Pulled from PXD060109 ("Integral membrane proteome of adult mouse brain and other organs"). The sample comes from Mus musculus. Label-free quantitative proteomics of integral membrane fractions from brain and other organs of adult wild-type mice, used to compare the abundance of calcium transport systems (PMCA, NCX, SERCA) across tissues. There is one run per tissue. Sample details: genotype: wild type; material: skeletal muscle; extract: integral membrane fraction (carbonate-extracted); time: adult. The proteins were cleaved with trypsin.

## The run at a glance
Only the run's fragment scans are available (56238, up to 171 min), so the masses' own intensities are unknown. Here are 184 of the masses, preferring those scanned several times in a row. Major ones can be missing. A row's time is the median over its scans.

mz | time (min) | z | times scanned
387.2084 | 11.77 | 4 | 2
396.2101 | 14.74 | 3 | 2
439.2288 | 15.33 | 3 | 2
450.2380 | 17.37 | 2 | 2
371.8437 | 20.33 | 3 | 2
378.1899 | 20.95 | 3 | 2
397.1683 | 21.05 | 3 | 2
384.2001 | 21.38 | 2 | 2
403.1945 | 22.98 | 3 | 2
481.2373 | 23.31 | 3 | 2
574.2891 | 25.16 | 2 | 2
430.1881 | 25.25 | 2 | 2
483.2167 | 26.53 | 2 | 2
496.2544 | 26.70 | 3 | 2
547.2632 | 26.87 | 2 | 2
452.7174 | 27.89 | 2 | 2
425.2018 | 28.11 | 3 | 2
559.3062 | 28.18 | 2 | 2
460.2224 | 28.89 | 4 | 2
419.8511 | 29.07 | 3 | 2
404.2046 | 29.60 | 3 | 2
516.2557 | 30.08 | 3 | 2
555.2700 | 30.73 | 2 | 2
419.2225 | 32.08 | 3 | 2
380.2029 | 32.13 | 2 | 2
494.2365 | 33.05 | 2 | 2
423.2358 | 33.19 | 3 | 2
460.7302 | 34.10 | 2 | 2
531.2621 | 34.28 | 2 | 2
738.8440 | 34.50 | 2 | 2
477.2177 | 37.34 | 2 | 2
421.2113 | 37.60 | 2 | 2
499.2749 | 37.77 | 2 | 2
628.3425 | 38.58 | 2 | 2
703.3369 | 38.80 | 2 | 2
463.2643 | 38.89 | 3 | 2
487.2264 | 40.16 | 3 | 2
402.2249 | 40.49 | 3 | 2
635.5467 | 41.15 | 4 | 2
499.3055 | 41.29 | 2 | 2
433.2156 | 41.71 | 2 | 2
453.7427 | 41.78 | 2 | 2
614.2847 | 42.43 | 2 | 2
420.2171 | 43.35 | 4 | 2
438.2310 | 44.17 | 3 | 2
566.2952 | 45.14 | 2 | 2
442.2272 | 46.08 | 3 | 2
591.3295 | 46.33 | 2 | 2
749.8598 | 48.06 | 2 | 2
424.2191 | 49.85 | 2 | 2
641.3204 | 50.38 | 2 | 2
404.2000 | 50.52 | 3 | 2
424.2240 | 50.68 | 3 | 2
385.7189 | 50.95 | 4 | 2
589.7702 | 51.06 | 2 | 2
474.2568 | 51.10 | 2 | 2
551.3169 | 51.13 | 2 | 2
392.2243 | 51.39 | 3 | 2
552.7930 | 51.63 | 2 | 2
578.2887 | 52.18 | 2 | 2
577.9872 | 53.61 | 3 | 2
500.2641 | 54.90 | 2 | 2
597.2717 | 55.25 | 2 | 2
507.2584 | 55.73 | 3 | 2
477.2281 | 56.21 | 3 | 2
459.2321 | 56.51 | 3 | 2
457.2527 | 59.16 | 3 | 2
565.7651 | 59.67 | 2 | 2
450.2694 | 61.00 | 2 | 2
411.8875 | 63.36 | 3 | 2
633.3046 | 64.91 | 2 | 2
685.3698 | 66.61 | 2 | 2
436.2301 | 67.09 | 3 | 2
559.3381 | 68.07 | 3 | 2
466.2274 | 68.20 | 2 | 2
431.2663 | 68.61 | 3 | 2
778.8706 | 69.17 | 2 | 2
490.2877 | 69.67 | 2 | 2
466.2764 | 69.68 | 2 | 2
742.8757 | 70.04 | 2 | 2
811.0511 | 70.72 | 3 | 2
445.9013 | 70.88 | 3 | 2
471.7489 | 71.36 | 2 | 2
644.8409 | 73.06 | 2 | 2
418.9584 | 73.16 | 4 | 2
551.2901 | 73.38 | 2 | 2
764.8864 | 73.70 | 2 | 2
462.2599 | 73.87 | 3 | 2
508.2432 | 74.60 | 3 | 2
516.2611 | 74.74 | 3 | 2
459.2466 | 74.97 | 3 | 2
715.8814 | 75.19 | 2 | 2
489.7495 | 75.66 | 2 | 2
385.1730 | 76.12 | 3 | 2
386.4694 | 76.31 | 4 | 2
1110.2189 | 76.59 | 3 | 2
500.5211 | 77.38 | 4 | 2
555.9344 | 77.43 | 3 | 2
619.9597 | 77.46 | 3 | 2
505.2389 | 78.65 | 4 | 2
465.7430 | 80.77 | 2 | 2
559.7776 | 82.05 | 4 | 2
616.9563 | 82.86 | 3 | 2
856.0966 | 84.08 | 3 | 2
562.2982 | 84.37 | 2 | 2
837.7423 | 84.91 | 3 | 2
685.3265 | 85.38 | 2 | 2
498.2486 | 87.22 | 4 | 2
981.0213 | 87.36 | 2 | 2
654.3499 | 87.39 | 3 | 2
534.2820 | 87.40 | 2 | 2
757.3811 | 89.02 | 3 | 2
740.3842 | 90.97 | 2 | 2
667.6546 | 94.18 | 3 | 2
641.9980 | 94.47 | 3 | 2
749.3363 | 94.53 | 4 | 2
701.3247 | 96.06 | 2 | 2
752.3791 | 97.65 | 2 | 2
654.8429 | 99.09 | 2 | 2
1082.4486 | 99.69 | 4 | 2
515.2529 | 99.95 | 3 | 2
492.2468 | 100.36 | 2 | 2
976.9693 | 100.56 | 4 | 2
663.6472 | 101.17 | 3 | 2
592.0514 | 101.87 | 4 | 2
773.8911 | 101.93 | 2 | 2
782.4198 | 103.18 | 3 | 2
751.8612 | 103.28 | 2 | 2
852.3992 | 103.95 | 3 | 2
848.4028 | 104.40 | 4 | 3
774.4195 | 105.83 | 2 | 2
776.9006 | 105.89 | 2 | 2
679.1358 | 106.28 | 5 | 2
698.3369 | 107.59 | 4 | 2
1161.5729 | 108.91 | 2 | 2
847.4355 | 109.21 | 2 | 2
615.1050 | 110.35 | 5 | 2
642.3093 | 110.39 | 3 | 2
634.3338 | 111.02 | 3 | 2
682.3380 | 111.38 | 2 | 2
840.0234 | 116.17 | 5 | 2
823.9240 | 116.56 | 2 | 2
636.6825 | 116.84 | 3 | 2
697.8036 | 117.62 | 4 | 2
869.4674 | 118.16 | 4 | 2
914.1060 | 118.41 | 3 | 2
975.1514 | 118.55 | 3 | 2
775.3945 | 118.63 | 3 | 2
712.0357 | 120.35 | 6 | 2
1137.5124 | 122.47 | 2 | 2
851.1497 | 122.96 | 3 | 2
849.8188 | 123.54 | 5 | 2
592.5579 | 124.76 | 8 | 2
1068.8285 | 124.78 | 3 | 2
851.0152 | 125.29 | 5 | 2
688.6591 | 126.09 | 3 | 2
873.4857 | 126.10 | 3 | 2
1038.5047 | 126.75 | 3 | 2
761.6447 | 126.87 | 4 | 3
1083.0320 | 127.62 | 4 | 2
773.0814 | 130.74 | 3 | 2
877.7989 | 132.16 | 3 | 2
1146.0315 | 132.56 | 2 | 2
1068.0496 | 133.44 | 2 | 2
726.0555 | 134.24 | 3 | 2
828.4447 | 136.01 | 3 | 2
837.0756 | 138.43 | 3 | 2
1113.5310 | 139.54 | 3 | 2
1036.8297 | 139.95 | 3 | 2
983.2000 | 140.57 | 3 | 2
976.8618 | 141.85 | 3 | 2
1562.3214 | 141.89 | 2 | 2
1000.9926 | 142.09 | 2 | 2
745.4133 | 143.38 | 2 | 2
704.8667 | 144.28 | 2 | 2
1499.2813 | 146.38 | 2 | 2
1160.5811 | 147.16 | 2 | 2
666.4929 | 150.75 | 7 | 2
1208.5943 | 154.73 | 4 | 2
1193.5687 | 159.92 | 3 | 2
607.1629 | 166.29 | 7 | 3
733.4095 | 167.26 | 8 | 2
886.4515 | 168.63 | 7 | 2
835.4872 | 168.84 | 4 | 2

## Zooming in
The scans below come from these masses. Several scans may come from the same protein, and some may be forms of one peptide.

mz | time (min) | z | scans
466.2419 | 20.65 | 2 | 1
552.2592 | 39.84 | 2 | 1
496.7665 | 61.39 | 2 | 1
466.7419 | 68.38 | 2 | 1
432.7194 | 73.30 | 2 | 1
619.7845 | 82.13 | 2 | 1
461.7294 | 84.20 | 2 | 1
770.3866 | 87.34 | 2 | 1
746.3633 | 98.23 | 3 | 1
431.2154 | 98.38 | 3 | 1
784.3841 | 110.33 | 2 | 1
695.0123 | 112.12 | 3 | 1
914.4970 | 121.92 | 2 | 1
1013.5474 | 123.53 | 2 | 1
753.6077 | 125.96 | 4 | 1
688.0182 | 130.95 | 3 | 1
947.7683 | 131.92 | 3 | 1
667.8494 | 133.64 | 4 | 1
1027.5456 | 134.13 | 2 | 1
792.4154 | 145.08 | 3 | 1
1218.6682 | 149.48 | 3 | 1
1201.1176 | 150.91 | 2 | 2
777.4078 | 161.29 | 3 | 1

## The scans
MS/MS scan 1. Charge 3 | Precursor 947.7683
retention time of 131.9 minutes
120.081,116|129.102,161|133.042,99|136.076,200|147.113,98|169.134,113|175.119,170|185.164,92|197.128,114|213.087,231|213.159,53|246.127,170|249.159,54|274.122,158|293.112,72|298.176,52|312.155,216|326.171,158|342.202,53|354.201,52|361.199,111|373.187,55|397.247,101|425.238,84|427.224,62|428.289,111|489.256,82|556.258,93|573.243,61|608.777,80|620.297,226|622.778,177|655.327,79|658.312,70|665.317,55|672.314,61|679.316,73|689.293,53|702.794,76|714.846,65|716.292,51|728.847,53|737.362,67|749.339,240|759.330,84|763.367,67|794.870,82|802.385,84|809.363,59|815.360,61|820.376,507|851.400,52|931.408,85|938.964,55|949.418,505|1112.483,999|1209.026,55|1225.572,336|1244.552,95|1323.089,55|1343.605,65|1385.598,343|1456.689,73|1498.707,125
Ion assignments: 133.042 imm C(cam); 136.076 imm Y; 169.134 a2; 175.119 y1; 185.164 int(VL-28); 197.128 b2; 213.087 int(PD); 213.159 int(VL); 246.127 int(LC(cam)-28); 274.122 int(LC(cam)); 293.112 int(YE); 312.155 b3; 326.171 int(PDI); 361.199 y2; 397.247 a4; 425.238 b4; 489.256 y3; 556.258 b10-18^2+; 620.297 y4; 622.778 b11^2+; 655.327 b6; 672.314 b12^2+; 716.292 int(PDITEC(cam)); 728.847 b13^2+; 749.339 y5; 815.360 b7; 820.376 y6; 931.408 y7-18; 949.418 y7; 1112.483 y8; 1209.026 y19^2+; 1225.572 y9; 1244.552 b11; 1323.089 y21^2+; 1343.605 b12; 1385.598 y10; 1456.689 b13
Interpretation: VPDITEC(cam)KEGDVLC(cam)IYEAEMQWR
Est. probability: 99%
Source protein: NADH dehydrogenase [ubiquinone] 1 beta subcomplex subunit 10 (Ndufb10, Q9DCS9)

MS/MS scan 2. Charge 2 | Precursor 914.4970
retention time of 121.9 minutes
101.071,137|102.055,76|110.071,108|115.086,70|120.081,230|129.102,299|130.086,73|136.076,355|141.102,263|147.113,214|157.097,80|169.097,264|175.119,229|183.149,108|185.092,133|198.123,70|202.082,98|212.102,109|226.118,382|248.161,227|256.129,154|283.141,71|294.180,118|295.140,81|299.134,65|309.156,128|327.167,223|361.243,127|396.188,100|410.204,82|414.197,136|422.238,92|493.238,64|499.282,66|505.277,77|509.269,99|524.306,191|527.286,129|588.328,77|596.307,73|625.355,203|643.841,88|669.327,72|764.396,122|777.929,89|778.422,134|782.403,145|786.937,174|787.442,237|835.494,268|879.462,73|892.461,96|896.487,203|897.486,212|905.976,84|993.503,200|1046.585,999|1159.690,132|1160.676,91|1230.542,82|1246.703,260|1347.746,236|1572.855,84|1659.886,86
Ion assignments: 101.071 imm Q; 129.102 y1-18; 130.086 y1-17; 136.076 imm Y; 141.102 a2; 147.113 y1; 157.097 int(PS-28); 169.097 b2; 185.092 int(PS); 198.123 int(PQ-28); 212.102 int(PN); 226.118 int(PQ); 248.161 y2; 256.129 b3; 309.156 int(PNP); 327.167 int(PQT); 361.243 y3; 410.204 int(PSPQ); 414.197 int(SPQT); 422.238 int(LPNP); 524.306 y4; 527.286 int(PQTSL); 625.355 y5; 669.327 b7; 764.396 b8-18; 777.929 y14-18^2+; 778.422 y14-17^2+; 782.403 b8; 786.937 y14^2+; 787.442 y14^2+ isotope; 835.494 y7; 879.462 b9; 905.976 precursor-17^2+; 993.503 b10; 1046.585 y9; 1159.690 y10; 1246.703 y11; 1347.746 y12; 1572.855 y14; 1659.886 y15
Interpretation: APSPQTSLPNPITYLTK
Est. probability: 99%
Source protein: NADH dehydrogenase [ubiquinone] 1 beta subcomplex subunit 10 (Ndufb10, Q9DCS9)

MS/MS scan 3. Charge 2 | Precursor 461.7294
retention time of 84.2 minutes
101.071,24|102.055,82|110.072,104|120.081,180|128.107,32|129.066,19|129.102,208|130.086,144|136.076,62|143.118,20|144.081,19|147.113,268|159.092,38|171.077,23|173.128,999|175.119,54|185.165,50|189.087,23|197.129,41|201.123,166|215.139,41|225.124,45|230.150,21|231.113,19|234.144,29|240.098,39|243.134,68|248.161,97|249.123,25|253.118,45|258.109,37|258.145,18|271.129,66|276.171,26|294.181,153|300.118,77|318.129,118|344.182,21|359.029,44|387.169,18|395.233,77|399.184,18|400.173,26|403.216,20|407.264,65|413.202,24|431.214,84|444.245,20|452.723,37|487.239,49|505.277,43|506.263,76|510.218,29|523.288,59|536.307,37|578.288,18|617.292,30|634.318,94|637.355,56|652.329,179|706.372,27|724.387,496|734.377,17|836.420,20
Ion assignments: 101.071 imm Q; 102.055 imm E; 120.081 imm F; 129.102 y1-18; 130.086 y1-17; 147.113 y1; 230.150 y2-18; 243.134 a2; 248.161 y2; 253.118 b2-18; 271.129 b2; 395.233 y3; 400.173 b3; 452.723 precursor-18^2+; 505.277 y4-18; 506.263 y4-17; 510.218 b4-18; 523.288 y4; 634.318 y5-18; 652.329 y5
Interpretation: (fo)-ELEQFTK
Est. probability: 80%
Source protein: NADH dehydrogenase [ubiquinone] 1 beta subcomplex subunit 10 (Ndufb10, Q9DCS9), if the peptide is right

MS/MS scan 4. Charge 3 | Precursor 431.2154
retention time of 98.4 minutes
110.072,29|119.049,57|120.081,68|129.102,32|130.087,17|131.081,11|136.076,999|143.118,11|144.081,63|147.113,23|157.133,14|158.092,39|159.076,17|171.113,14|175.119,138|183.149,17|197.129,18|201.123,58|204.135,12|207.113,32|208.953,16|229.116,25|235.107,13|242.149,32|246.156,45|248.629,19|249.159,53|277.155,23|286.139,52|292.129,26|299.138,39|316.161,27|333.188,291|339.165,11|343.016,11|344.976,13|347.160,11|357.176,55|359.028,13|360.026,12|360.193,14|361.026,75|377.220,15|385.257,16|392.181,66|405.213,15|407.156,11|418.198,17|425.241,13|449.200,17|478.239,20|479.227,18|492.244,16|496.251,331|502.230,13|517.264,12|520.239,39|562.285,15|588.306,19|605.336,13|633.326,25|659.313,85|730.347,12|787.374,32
Ion assignments: 131.081 int(SA-28); 136.076 imm Y; 143.118 int(LG-28); 158.092 y1-17; 159.076 int(SA); 171.113 int(LG); 175.119 y1; 201.123 int(LD-28); 207.113 int(AY-28); 229.116 int(LD); 235.107 int(AY); 242.149 int(LGA); 246.156 y2; 248.629 y4^2+; 249.159 a2; 277.155 b2; 286.139 int(DLG); 292.129 int(GAY); 316.161 y3-17; 333.188 y3; 339.165 y9^3+; 357.176 int(DLGA); 392.181 b3; 405.213 int(LGAY); 478.239 y4-18; 479.227 y4-17; 496.251 y4; 562.285 b5; 633.326 b6; 659.313 y5; 730.347 y6; 787.374 y7
Interpretation: YLDLGAYYSAR
Est. probability: 99%
Source protein: NADH dehydrogenase [ubiquinone] 1 beta subcomplex subunit 10 (Ndufb10, Q9DCS9)

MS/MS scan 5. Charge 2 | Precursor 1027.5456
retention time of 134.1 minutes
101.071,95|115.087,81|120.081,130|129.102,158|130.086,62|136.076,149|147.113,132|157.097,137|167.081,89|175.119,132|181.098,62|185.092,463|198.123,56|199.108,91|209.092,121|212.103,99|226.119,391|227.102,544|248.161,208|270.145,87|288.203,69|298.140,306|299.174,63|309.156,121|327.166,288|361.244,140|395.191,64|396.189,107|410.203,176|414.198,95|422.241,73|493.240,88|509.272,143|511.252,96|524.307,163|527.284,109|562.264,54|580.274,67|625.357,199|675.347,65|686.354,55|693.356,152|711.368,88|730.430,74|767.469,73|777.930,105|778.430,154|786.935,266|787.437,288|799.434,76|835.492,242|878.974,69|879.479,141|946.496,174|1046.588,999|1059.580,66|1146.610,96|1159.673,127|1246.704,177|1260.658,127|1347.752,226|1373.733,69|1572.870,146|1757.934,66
Compared with scan 2, this peptide measures about 226.10 Da heavier. Shared peaks include that scan's y5, y7, y9, y10, y11, y12, y14 and y14^2+. Shifted by that mass: scan 2's b2 to 395.191 (b4 here).
Ion assignments: 101.071 imm Q; 129.102 y1-18; 130.086 y1-17; 136.076 imm Y; 147.113 y1; 157.097 int(PS-28); 167.081 int(PS-18); 185.092 int(PS); 198.123 int(PQ-28); 199.108 a2; 209.092 b2-18; 212.103 int(PN); 226.119 int(PQ); 227.102 b2; 248.161 y2; 270.145 a3; 298.140 b3; 309.156 int(PNP); 327.166 int(PQT); 361.244 y3; 395.191 b4; 410.203 int(PSPQ); 414.198 int(SPQT); 422.241 int(LPNP); 511.252 int(PSPQT); 524.307 y4; 527.284 int(PQTSL); 625.357 y5; 686.354 int(PNPITY); 777.930 y14-18^2+; 778.430 y14-18^2+ isotope; 786.935 y14^2+; 787.437 y14^2+ isotope; 835.492 y7; 878.974 y16^2+; 879.479 y16^2+ isotope; 1046.588 y9; 1159.673 y10; 1246.704 y11; 1347.752 y12; 1572.870 y14
Interpretation: (fo)-TPAPSPQTSLPNPITYLTK
Est. probability: 70%
Also possible: T(fo)PAPSPQTSLPNPITYLTK 15%
Source protein: NADH dehydrogenase [ubiquinone] 1 beta subcomplex subunit 10 (Ndufb10, Q9DCS9)

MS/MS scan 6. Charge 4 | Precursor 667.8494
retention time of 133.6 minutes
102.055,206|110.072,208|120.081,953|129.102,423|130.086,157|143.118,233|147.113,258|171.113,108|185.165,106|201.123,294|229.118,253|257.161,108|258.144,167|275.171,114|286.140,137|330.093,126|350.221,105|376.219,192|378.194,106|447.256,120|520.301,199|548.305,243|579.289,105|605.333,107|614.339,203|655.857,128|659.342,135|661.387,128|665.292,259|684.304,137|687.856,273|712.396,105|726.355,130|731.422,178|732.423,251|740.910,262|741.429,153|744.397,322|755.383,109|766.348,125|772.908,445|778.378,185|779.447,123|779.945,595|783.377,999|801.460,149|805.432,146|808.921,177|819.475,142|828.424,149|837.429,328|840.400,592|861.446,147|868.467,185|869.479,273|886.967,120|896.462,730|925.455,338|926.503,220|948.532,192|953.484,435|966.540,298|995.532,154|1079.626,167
Ion assignments: -
Interpretation: no reliable match

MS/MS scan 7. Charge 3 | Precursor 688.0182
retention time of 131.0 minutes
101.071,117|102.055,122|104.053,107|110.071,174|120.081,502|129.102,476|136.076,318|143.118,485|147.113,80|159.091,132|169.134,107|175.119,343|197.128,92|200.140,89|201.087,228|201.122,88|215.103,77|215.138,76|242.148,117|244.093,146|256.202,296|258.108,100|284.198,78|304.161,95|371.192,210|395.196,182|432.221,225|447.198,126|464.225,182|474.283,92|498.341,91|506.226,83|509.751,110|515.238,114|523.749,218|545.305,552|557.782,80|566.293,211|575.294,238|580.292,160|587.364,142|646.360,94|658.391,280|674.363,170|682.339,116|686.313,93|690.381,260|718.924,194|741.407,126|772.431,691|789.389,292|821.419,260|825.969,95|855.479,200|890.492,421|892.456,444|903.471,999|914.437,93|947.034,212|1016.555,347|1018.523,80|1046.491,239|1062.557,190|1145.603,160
Ion assignments: 101.071 imm Q; 102.055 imm E; 104.053 imm M; 120.081 imm F; 175.119 y1; 215.103 int(VD); 242.148 int(IQ); 244.093 int(DQ); 258.108 int(QE); 304.161 y2; 371.192 int(QEI); 395.196 b6^2+; 432.221 y3; 447.198 b3; 515.238 b8-17^2+; 523.749 b8^2+; 545.305 y4; 575.294 b4; 580.292 b9^2+; 658.391 y5; 674.363 b5; 682.339 precursor-17^3+; 772.431 y6; 789.389 b6; 903.471 y7; 1016.555 y8; 1046.491 b8; 1145.603 y9
Interpretation: (fo)-RDFKVDQEIMNIIQER
Est. probability: 80%
Source protein: NADH dehydrogenase [ubiquinone] 1 beta subcomplex subunit 10 (Ndufb10, Q9DCS9), if the peptide is right

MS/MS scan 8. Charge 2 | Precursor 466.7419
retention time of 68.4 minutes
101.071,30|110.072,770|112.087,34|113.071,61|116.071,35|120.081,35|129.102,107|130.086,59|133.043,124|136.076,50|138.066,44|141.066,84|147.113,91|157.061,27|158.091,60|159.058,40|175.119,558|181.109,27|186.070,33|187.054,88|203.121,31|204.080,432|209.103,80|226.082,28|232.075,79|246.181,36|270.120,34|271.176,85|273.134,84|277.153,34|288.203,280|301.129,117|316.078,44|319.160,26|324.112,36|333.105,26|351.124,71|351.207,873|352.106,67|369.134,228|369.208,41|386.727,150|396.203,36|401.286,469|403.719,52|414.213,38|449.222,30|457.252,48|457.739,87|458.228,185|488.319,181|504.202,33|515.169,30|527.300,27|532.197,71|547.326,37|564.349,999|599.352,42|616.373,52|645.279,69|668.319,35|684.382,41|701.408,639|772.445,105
Ion assignments: 110.072 imm H; 112.087 imm R-17; 133.043 a1; 136.076 imm Y; 158.091 y1-17; 175.119 y1; 181.109 int(AH-28); 204.080 a2; 209.103 int(AH); 232.075 b2; 271.176 y2-17; 273.134 int(HY-28); 277.153 int(YL); 288.203 y2; 301.129 int(HY); 351.124 b3-18; 351.207 y5^2+; 369.134 b3; 386.727 y6^2+; 401.286 y3; 414.213 int(HYL); 457.739 precursor-18^2+; 458.228 precursor-17^2+; 504.202 a4; 527.300 int(HYLI); 532.197 b4; 547.326 y4-17; 564.349 y4; 645.279 b5; 684.382 y5-17; 701.408 y5; 772.445 y6
Interpretation: C(cam)AHYLIR
Est. probability: 99%
Source protein: NADH dehydrogenase [ubiquinone] 1 beta subcomplex subunit 7 (Ndufb7, Q9CR61)

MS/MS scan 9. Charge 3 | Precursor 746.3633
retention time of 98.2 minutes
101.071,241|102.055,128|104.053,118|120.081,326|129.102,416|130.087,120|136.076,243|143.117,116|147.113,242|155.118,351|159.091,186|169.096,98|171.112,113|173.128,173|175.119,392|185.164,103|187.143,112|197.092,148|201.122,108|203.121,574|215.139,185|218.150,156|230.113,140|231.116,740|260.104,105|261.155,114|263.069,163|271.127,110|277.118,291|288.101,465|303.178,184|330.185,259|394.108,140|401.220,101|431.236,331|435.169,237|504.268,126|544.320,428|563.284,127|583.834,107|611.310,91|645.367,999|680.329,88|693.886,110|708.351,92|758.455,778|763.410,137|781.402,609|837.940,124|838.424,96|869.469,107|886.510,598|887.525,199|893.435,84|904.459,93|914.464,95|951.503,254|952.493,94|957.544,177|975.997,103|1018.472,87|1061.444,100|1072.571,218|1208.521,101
Ion assignments: 101.071 imm Q; 102.055 imm E; 104.053 imm M; 143.117 int(VA-28); 171.112 int(VA); 175.119 y1; 187.143 int(LT-28); 203.121 a2; 215.139 int(LT); 230.113 int(TQ); 231.116 b2; 263.069 int(M(ox)D); 303.178 y2; 330.185 b3; 394.108 int(MM(ox)D); 401.220 b4; 431.236 y3; 544.320 y4; 645.367 y5; 758.455 y6; 886.510 y7; 957.544 y8; 1018.472 b9; 1072.571 y9
Interpretation: VMVATQQEMM(ox)DAQLTLQQR
Est. probability: 85%
Also possible: VMVATQQEM(ox)MDAQLTLQQR 10%
Source protein: NADH dehydrogenase [ubiquinone] 1 beta subcomplex subunit 7 (Ndufb7, Q9CR61)

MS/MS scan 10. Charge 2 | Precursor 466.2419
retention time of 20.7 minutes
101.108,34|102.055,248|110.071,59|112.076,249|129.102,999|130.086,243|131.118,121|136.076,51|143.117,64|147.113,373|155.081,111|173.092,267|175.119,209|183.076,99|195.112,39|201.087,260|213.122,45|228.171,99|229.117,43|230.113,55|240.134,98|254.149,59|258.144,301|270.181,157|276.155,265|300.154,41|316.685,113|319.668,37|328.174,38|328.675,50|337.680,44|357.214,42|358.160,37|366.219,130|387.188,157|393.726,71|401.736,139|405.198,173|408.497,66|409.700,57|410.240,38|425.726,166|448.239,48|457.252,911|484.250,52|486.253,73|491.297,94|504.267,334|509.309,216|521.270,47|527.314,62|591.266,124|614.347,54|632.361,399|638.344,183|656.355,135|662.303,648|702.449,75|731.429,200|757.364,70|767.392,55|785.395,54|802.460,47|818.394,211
Ion assignments: 175.119 y1; 270.181 b2; 409.700 y6^2+; 591.266 y4; 662.303 y5; 757.364 b6; 818.394 y6
Interpretation: LK(fo)AC(cam)QQR
Est. probability: 40%
Source protein: NADH dehydrogenase [ubiquinone] 1 beta subcomplex subunit 10 (Ndufb10, Q9DCS9), if the peptide is right

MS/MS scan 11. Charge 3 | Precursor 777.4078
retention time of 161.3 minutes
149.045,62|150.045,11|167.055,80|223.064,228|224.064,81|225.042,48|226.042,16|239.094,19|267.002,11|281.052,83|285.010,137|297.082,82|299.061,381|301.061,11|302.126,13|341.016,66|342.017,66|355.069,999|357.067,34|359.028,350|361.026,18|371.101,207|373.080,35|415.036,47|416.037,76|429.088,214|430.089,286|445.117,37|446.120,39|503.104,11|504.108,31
Ion assignments: -
Interpretation: unassigned

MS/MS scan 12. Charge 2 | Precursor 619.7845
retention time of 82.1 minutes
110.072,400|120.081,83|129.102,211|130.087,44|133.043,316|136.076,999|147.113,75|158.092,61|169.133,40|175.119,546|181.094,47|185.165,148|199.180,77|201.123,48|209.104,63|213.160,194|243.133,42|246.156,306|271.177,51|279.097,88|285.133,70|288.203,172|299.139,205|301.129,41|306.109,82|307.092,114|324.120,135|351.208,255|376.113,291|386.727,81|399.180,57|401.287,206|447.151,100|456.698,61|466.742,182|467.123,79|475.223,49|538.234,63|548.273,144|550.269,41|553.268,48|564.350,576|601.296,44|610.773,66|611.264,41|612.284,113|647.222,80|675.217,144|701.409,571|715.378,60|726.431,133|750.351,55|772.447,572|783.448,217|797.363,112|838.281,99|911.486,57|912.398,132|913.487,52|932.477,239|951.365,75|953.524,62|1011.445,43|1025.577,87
Relative to scan 8, the neutral mass is about 306.09 Da heavier. Shared peaks include scan 8's y1, y2, y3, y4, y5, y5^2+, y6 and y6^2+. Moved by the same mass: scan 8's b3 to 675.217 (b5 here), b4 to 838.281 (b6 here), b5 to 951.365 (b7 here).
Ion assignments: 110.072 imm H; 133.043 imm C(cam); 136.076 imm Y; 158.092 y1-17; 175.119 y1; 209.104 int(AH); 271.177 y2-17; 279.097 a2; 288.203 y2; 301.129 int(HY); 307.092 b2; 351.208 y5^2+; 386.727 y6^2+; 401.287 y3; 466.742 y7^2+; 467.123 b3; 548.273 y8^2+; 564.350 y4; 610.773 precursor-18^2+; 647.222 a5; 675.217 b5; 701.409 y5; 772.447 y6; 838.281 b6; 932.477 y7; 951.365 b7
Interpretation: (fo)-DYC(cam)AHYLIR
Est. probability: 90%
Source protein: NADH dehydrogenase [ubiquinone] 1 beta subcomplex subunit 7 (Ndufb7, Q9CR61)

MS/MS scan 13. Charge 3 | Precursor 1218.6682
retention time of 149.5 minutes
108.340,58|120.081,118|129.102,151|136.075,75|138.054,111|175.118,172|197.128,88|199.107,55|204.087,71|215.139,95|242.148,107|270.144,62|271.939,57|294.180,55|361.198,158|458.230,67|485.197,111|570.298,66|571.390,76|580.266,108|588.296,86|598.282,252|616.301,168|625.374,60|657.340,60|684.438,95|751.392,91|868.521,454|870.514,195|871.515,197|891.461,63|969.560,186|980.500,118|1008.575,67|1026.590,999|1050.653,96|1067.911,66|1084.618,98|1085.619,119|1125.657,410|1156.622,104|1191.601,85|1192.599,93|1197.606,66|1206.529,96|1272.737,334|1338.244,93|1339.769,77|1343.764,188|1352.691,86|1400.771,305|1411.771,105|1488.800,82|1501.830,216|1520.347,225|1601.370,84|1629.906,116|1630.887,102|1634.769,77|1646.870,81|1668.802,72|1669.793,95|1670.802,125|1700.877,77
Ion assignments: 136.075 imm Y; 175.118 y1; 199.107 b2; 242.148 a3; 270.144 b3; 684.438 y6; 870.514 y7; 871.515 y7 isotope; 980.500 b10; 1084.618 y9; 1085.619 y9 isotope; 1191.601 b12; 1192.599 b12 isotope
Interpretation: TPAPSPQTSLPNPITYLTKAYDLVVDWPVTLVR picked at isotope +1
Est. probability: 90%
Source protein: NADH dehydrogenase [ubiquinone] 1 beta subcomplex subunit 10 (Ndufb10, Q9DCS9)

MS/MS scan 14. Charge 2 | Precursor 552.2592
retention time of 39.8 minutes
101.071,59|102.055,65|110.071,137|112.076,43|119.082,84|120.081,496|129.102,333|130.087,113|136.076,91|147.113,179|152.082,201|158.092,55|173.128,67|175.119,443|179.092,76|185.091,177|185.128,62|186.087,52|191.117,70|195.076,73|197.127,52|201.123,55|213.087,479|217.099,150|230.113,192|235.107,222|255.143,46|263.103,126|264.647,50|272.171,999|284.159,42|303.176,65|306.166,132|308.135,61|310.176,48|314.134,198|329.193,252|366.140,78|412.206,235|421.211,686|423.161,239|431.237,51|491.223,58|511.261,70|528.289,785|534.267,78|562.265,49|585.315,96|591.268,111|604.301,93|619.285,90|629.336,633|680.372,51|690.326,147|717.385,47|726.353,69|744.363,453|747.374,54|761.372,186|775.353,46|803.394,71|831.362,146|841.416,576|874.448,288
Ion assignments: 101.071 imm Q; 120.081 imm F; 158.092 y1-17; 175.119 y1; 185.091 int(DP-28); 213.087 int(DP); 235.107 a2; 263.103 b2; 264.647 y4^2+; 303.176 y2; 306.166 y5-18^2+; 314.134 int(PDT); 412.206 y7-18^2+; 421.211 y7^2+; 431.237 y3; 511.261 y4-17; 528.289 y4; 629.336 y5; 726.353 y6-18; 744.363 y6; 841.416 y7
Interpretation: FDPDTPQQR
Est. probability: 99%
Source protein: Cytochrome P450, family 4, subfamily f, polypeptide 39 (Cyp4f39, Q8BGU0)

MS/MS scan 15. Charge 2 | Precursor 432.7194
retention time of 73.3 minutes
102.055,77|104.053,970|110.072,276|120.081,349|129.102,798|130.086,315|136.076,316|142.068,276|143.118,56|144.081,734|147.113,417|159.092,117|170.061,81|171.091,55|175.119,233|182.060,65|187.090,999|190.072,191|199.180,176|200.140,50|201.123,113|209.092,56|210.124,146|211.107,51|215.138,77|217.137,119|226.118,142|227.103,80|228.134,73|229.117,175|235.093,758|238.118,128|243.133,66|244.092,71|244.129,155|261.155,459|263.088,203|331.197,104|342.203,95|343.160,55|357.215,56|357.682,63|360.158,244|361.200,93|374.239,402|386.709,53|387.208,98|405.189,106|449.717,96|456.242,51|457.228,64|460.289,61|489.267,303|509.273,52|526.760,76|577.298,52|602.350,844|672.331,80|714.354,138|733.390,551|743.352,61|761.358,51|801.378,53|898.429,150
Ion assignments: 104.053 imm M; 129.102 y1-18; 130.086 y1-17; 147.113 y1; 200.140 int(LN-28); 201.123 int(LD-28); 228.134 int(LN); 229.117 int(LD); 235.093 a2; 244.129 y2-17; 261.155 y2; 263.088 b2; 342.203 int(LDL); 343.160 int(DLN); 357.215 y3-17; 360.158 int(MLD); 374.239 y3; 456.242 int(LDLN); 489.267 y4; 602.350 y5; 733.390 y6
Interpretation: MMLDLNK
Est. probability: 99%
Source protein: Trifunctional enzyme subunit beta, mitochondrial (Hadhb, Q99JY0)

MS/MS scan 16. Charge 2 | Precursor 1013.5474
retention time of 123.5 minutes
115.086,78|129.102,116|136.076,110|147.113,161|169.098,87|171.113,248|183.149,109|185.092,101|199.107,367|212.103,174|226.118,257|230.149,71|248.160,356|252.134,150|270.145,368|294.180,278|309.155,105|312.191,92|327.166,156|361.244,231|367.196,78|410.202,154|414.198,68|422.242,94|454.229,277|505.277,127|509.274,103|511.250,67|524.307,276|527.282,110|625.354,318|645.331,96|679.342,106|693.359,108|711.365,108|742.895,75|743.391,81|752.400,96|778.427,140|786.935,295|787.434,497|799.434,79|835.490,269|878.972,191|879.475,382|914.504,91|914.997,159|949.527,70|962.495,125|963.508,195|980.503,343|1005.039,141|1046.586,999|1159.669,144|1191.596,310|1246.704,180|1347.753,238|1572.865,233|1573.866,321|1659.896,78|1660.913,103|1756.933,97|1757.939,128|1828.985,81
Compared with scan 2, this peptide measures about 198.10 Da heavier. The peaks in common include that scan's y7, y9, y10, y11, y12, y14, y14^2+ and y15. Moved by the same mass: scan 2's b2 to 367.196 (b4 here), b3 to 454.229 (b5 here), b8 to 980.503 (b10 here), b10 to 1191.596 (b12 here).
Ion assignments: 129.102 y1-18; 136.076 imm Y; 147.113 y1; 169.098 int(PA); 171.113 a2; 185.092 int(PS); 199.107 b2; 212.103 int(PN); 226.118 int(PQ); 230.149 y2-18; 248.160 y2; 252.134 b3-18; 270.145 b3; 294.180 int(PIT-18); 309.155 int(PNP); 312.191 int(PIT); 327.166 int(PQT); 361.244 y3; 367.196 b4; 410.202 int(PSPQ); 414.198 int(SPQT); 422.242 int(LPNP); 454.229 b5; 511.250 int(PSPQT); 524.307 y4; 527.282 int(PQTSL); 625.354 y5; 679.342 b7; 778.427 y14-17^2+; 786.935 y14^2+; 787.434 y14^2+ isotope; 835.490 y7; 878.972 y16^2+; 879.475 y16^2+ isotope; 949.527 y8; 962.495 b10-18; 980.503 b10; 1005.039 precursor-17^2+; 1046.586 y9; 1159.669 y10; 1191.596 b12; 1246.704 y11; 1347.753 y12; 1572.865 y14; 1573.866 y14 isotope; 1659.896 y15; 1660.913 y15 isotope; 1756.933 y16; 1757.939 y16 isotope
Interpretation: TPAPSPQTSLPNPITYLTK
Est. probability: 99%
Source protein: NADH dehydrogenase [ubiquinone] 1 beta subcomplex subunit 10 (Ndufb10, Q9DCS9)

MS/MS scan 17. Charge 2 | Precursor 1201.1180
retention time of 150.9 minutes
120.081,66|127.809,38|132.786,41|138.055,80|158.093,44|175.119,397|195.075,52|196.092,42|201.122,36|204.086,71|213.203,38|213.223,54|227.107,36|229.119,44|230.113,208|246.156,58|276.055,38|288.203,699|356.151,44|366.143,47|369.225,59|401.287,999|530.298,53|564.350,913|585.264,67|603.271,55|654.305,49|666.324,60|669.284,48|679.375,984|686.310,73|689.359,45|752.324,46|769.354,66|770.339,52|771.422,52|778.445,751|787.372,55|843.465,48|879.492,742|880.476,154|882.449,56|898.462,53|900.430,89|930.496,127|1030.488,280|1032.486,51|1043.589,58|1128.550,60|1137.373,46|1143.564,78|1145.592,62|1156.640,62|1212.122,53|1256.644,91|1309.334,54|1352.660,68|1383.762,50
Ion assignments: -
Interpretation: unassigned

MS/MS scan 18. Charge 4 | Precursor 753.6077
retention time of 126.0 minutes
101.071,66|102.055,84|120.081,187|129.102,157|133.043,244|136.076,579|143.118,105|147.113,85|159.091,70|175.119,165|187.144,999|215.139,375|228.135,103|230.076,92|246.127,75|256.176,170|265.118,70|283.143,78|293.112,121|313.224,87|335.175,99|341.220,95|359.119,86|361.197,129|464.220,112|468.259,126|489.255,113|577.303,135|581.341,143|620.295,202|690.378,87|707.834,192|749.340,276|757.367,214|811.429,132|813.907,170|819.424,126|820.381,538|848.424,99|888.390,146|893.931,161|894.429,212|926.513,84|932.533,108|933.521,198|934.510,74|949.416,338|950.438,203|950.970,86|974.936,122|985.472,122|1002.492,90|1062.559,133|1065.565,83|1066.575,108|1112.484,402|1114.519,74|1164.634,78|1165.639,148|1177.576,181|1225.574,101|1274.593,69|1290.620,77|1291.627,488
Compared with scan 1, the neutral mass is about 170.12 Da heavier. The peaks in common include that scan's y2, y3, y4, y5, y6, y7, y8 and y9. Shifted by that mass, divided by the ion's charge: that scan's b7 to 985.472 (b8 here), b11^2+ to 707.834 (b12^2+ here), b12^2+ to 757.367 (b13^2+ here), b13^2+ to 813.907 (b14^2+ here).
Ion assignments: 101.071 imm Q; 102.055 imm E; 120.081 b2-17^2+; 133.043 imm C(cam); 136.076 imm Y; 159.091 imm W; 175.119 y1; 187.144 int(IT-28); 215.139 int(IT); 256.176 b2; 265.118 int(YE-28); 293.112 int(YE); 361.197 y2; 468.259 b4; 489.255 y3; 581.341 b5; 620.295 y4; 707.834 b12^2+; 749.340 y5; 757.367 b13^2+; 811.429 b7; 813.907 b14^2+; 820.381 y6; 893.931 b15^2+; 894.429 b15^2+ isotope; 949.416 y7; 985.472 b8; 1112.484 y8; 1225.574 y9
Interpretation: RVPDITEC(pam)KEGDVLC(cam)IYEAEMQWR
Est. probability: 90%
Source protein: NADH dehydrogenase [ubiquinone] 1 beta subcomplex subunit 10 (Ndufb10, Q9DCS9)

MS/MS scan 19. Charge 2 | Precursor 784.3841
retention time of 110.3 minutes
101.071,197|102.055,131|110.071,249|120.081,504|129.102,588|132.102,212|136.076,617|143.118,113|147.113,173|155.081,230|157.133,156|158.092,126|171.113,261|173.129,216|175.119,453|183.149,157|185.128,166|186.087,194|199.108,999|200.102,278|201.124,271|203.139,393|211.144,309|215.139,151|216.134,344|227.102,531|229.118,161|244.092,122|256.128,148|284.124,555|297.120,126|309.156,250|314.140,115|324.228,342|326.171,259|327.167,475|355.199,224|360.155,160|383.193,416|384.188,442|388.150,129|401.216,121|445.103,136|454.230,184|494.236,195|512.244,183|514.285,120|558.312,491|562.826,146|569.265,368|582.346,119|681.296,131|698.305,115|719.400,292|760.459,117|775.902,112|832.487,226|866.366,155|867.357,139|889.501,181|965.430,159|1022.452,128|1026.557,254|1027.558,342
Ion assignments: 101.071 imm Q; 102.055 imm E; 132.102 y1; 171.113 a2; 185.128 y2-18; 199.108 b2; 203.139 y2; 244.092 int(GEG); 284.124 int(GPE); 309.156 b3-18; 326.171 int(PEV); 327.167 b3; 383.193 int(EVGP); 384.188 b4; 494.236 b5-18; 512.244 b5; 569.265 b6; 698.305 b7; 866.366 b9-18; 867.357 b9-17; 965.430 b10-18; 1022.452 b11-18
Interpretation: (fo)-VAQGQGEGEVGPEVAL
Est. probability: 90%
Source protein: NADH dehydrogenase [ubiquinone] 1 beta subcomplex subunit 7 (Ndufb7, Q9CR61)

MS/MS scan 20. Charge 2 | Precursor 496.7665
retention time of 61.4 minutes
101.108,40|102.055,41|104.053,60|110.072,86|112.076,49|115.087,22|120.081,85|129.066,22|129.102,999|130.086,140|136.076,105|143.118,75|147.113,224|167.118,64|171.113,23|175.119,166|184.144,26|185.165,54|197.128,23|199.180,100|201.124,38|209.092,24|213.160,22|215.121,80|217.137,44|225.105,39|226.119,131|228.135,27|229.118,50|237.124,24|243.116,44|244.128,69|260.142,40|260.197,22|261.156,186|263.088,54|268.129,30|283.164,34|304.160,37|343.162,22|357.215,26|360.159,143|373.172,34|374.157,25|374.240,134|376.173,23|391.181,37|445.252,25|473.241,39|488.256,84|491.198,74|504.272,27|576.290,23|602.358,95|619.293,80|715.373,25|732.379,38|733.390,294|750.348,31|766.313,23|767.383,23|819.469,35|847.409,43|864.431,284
Relative to scan 15, the neutral mass is about 128.09 Da heavier. Shared peaks include that scan's y1, y2, y3 and y6. Shifted by that mass: that scan's b2 to 391.181 (b3 here).
Ion assignments: 101.108 a1; 104.053 imm M; 129.102 y1-18; 130.086 y1-17; 147.113 y1; 243.116 b2-17; 244.128 y2-17; 260.142 b2; 261.156 y2; 343.162 int(DLN); 357.215 y3-17; 360.159 int(MLD); 373.172 b3-18; 374.157 b3-17; 374.240 y3; 376.173 int(MML); 391.181 b3; 473.241 int(MLDL); 488.256 precursor-17^2+; 491.198 int(MMLD); 504.272 b4; 619.293 b5; 732.379 b6; 733.390 y6; 847.409 y7-17; 864.431 y7
Interpretation: KMMLDLNK
Est. probability: 99%
Source protein: Trifunctional enzyme subunit beta, mitochondrial (Hadhb, Q99JY0)

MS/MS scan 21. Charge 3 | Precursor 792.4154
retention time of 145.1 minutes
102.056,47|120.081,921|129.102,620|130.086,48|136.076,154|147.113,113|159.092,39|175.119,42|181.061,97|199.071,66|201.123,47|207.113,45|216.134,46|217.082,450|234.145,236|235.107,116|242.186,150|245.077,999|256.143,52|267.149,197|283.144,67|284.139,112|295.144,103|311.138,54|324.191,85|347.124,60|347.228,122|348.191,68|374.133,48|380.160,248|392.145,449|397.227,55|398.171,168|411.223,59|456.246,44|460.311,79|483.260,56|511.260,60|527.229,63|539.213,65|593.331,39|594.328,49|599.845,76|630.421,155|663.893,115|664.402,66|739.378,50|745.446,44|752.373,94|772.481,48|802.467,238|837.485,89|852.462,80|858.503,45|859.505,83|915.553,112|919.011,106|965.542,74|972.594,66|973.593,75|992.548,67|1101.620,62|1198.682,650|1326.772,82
Ion assignments: 102.056 imm E; 120.081 imm F; 129.102 y1-18; 130.086 y1-17; 136.076 imm Y; 147.113 y1; 159.092 imm W; 201.123 int(IS); 207.113 int(SF-28); 216.134 y2-18; 217.082 a2; 234.145 y2; 235.107 int(SF); 242.186 int(LK); 245.077 b2; 256.143 int(PW-28); 267.149 int(FF-28); 283.144 int(FY-28); 284.139 int(PW); 295.144 int(FF); 311.138 int(FY); 347.228 y3; 348.191 int(SFL); 374.133 b3-18; 380.160 int(FYS-18); 392.145 b3; 397.227 int(PWL); 398.171 int(FYS); 460.311 y4; 539.213 b4; 599.845 y11^2+; 630.421 y6; 663.893 y12^2+; 745.446 y7; 802.467 y8; 837.485 y15^2+; 915.553 y9; 919.011 y16^2+; 992.548 y17^2+; 1101.620 y10; 1198.682 y11; 1326.772 y12
Interpretation: DEFFYSFLKPWLGDGLLISK
Est. probability: 99%
Source protein: Cytochrome P450, family 4, subfamily f, polypeptide 39 (Cyp4f39, Q8BGU0)

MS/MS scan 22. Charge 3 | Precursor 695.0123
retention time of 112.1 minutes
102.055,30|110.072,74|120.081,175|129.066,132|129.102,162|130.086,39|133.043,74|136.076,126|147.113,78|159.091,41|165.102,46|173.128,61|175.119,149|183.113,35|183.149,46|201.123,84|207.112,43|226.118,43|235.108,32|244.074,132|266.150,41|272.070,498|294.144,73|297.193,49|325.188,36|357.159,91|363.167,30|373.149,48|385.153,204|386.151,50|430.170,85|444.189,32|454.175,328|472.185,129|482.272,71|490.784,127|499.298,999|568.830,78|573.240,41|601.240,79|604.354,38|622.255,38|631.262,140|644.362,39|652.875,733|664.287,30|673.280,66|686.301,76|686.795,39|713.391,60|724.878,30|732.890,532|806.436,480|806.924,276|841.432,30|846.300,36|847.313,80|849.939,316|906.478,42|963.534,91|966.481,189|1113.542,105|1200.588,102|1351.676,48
Ion assignments: 120.081 imm F; 129.066 int(AG); 133.043 imm C(cam); 173.128 int(LS-28); 175.119 y1; 183.113 int(LS-18); 201.123 int(LS); 207.112 int(SF-28); 226.118 int(PAG); 235.108 int(SF); 244.074 a2; 272.070 b2; 325.188 int(PNI); 357.159 a3; 385.153 b3; 386.151 int(C(cam)PAG); 444.189 a4; 454.175 b4-18; 472.185 b4; 482.272 y4-17; 490.784 y8^2+; 499.298 y4; 568.830 y10^2+; 601.240 b5-18; 604.354 y11^2+; 644.362 y12-17^2+; 652.875 y12^2+; 732.890 y13^2+; 841.432 y15-17^2+; 849.939 y15^2+; 906.478 y16^2+; 963.534 y8-17
Interpretation: (pyro)-QC(cam)LSFC(cam)PAGVPIRDPNIR
Est. probability: 99%
Source protein: Lymphocyte antigen 6C1 (Ly6c1, P0CW02)

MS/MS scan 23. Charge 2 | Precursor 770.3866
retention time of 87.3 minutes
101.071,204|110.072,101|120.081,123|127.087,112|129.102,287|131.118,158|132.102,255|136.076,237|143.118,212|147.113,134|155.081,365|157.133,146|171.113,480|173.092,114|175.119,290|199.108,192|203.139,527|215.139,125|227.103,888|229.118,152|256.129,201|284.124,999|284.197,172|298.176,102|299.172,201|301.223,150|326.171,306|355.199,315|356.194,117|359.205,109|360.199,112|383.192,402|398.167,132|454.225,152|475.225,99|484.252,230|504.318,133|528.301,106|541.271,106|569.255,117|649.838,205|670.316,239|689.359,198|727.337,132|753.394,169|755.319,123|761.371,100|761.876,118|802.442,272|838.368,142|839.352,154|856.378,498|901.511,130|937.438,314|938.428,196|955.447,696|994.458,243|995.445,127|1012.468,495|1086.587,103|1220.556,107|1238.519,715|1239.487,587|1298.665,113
Compared with scan 19, this peptide measures about 27.99 Da lighter. The peaks in common include scan 19's y1 and y2. Moved by the same mass: scan 19's b2 to 171.113, b3 to 299.172, b4 to 356.194, b5 to 484.252, b6 to 541.271.
Ion assignments: 101.071 imm Q; 132.102 y1; 143.118 a2; 171.113 b2; 203.139 y2; 284.124 int(GPE); 284.197 y3-18; 299.172 b3; 326.171 int(PEV); 356.194 b4; 383.192 int(EVGP); 484.252 b5; 528.301 y5; 541.271 b6; 670.316 b7; 727.337 b8; 761.876 precursor-17^2+; 838.368 b9-18; 839.352 b9-17; 856.378 b9; 937.438 b10-18; 938.428 b10-17; 955.447 b10; 994.458 b11-18; 995.445 b11-17; 1012.468 b11; 1220.556 b13-18
Interpretation: VAQGQGEGEVGPEVAL
Est. probability: 99%
Source protein: NADH dehydrogenase [ubiquinone] 1 beta subcomplex subunit 7 (Ndufb7, Q9CR61)

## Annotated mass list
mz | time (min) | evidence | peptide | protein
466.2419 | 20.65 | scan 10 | LK(fo)AC(cam)QQR (only a guess) | Ndufb10, if the peptide is right
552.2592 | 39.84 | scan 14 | FDPDTPQQR | Cyp4f39
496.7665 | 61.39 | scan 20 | KMMLDLNK | Hadhb
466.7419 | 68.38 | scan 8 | C(cam)AHYLIR | Ndufb7
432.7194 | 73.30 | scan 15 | MMLDLNK | Hadhb
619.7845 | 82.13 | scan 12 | (fo)-DYC(cam)AHYLIR | Ndufb7
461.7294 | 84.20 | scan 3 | (fo)-ELEQFTK (uncertain) | Ndufb10, if the peptide is right
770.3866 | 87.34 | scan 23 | VAQGQGEGEVGPEVAL | Ndufb7
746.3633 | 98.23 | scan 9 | VMVATQQEMM(ox)DAQLTLQQR (site uncertain) | Ndufb7
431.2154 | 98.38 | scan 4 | YLDLGAYYSAR | Ndufb10
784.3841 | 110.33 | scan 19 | (fo)-VAQGQGEGEVGPEVAL | Ndufb7
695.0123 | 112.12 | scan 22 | (pyro)-QC(cam)LSFC(cam)PAGVPIRDPNIR | Ly6c1
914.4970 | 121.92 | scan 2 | APSPQTSLPNPITYLTK | Ndufb10
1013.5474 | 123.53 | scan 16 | TPAPSPQTSLPNPITYLTK | Ndufb10
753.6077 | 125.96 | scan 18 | RVPDITEC(pam)KEGDVLC(cam)IYEAEMQWR | Ndufb10
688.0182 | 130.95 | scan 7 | (fo)-RDFKVDQEIMNIIQER (uncertain) | Ndufb10, if the peptide is right
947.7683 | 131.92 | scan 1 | VPDITEC(cam)KEGDVLC(cam)IYEAEMQWR | Ndufb10
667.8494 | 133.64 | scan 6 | no label | -
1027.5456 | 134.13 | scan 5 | (fo)-TPAPSPQTSLPNPITYLTK (site uncertain) | Ndufb10
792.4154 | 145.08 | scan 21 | DEFFYSFLKPWLGDGLLISK | Cyp4f39
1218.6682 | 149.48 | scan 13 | TPAPSPQTSLPNPITYLTKAYDLVVDWPVTLVR picked at isotope +1 | Ndufb10
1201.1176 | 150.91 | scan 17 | no label | -
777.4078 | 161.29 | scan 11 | no label | -

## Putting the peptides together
- Scans 1, 2, 4, 5, 13, 16 and 18: 6 peptides of NADH dehydrogenase [ubiquinone] 1 beta subcomplex subunit 10 (Ndufb10, Q9DCS9). These scans cover residues 17-49, 70-93 and 143-153 of its 176 residues. Scans 3, 7 and 10 may belong here too.
- Scans 8, 9, 12, 19 and 23: 4 peptides of NADH dehydrogenase [ubiquinone] 1 beta subcomplex subunit 7 (Ndufb7, Q9CR61). These scans cover residues 38-65 and 122-137 of its 137 residues.
- Scans 14 and 21: 2 peptides of Cytochrome P450, family 4, subfamily f, polypeptide 39 (Cyp4f39, Q8BGU0). These scans cover residues 129-148 and 453-461 of its 532 residues.
- Scans 15 and 20: 2 peptides of Trifunctional enzyme subunit beta, mitochondrial (Hadhb, Q99JY0). These scans cover residues 182-189 of its 475 residues.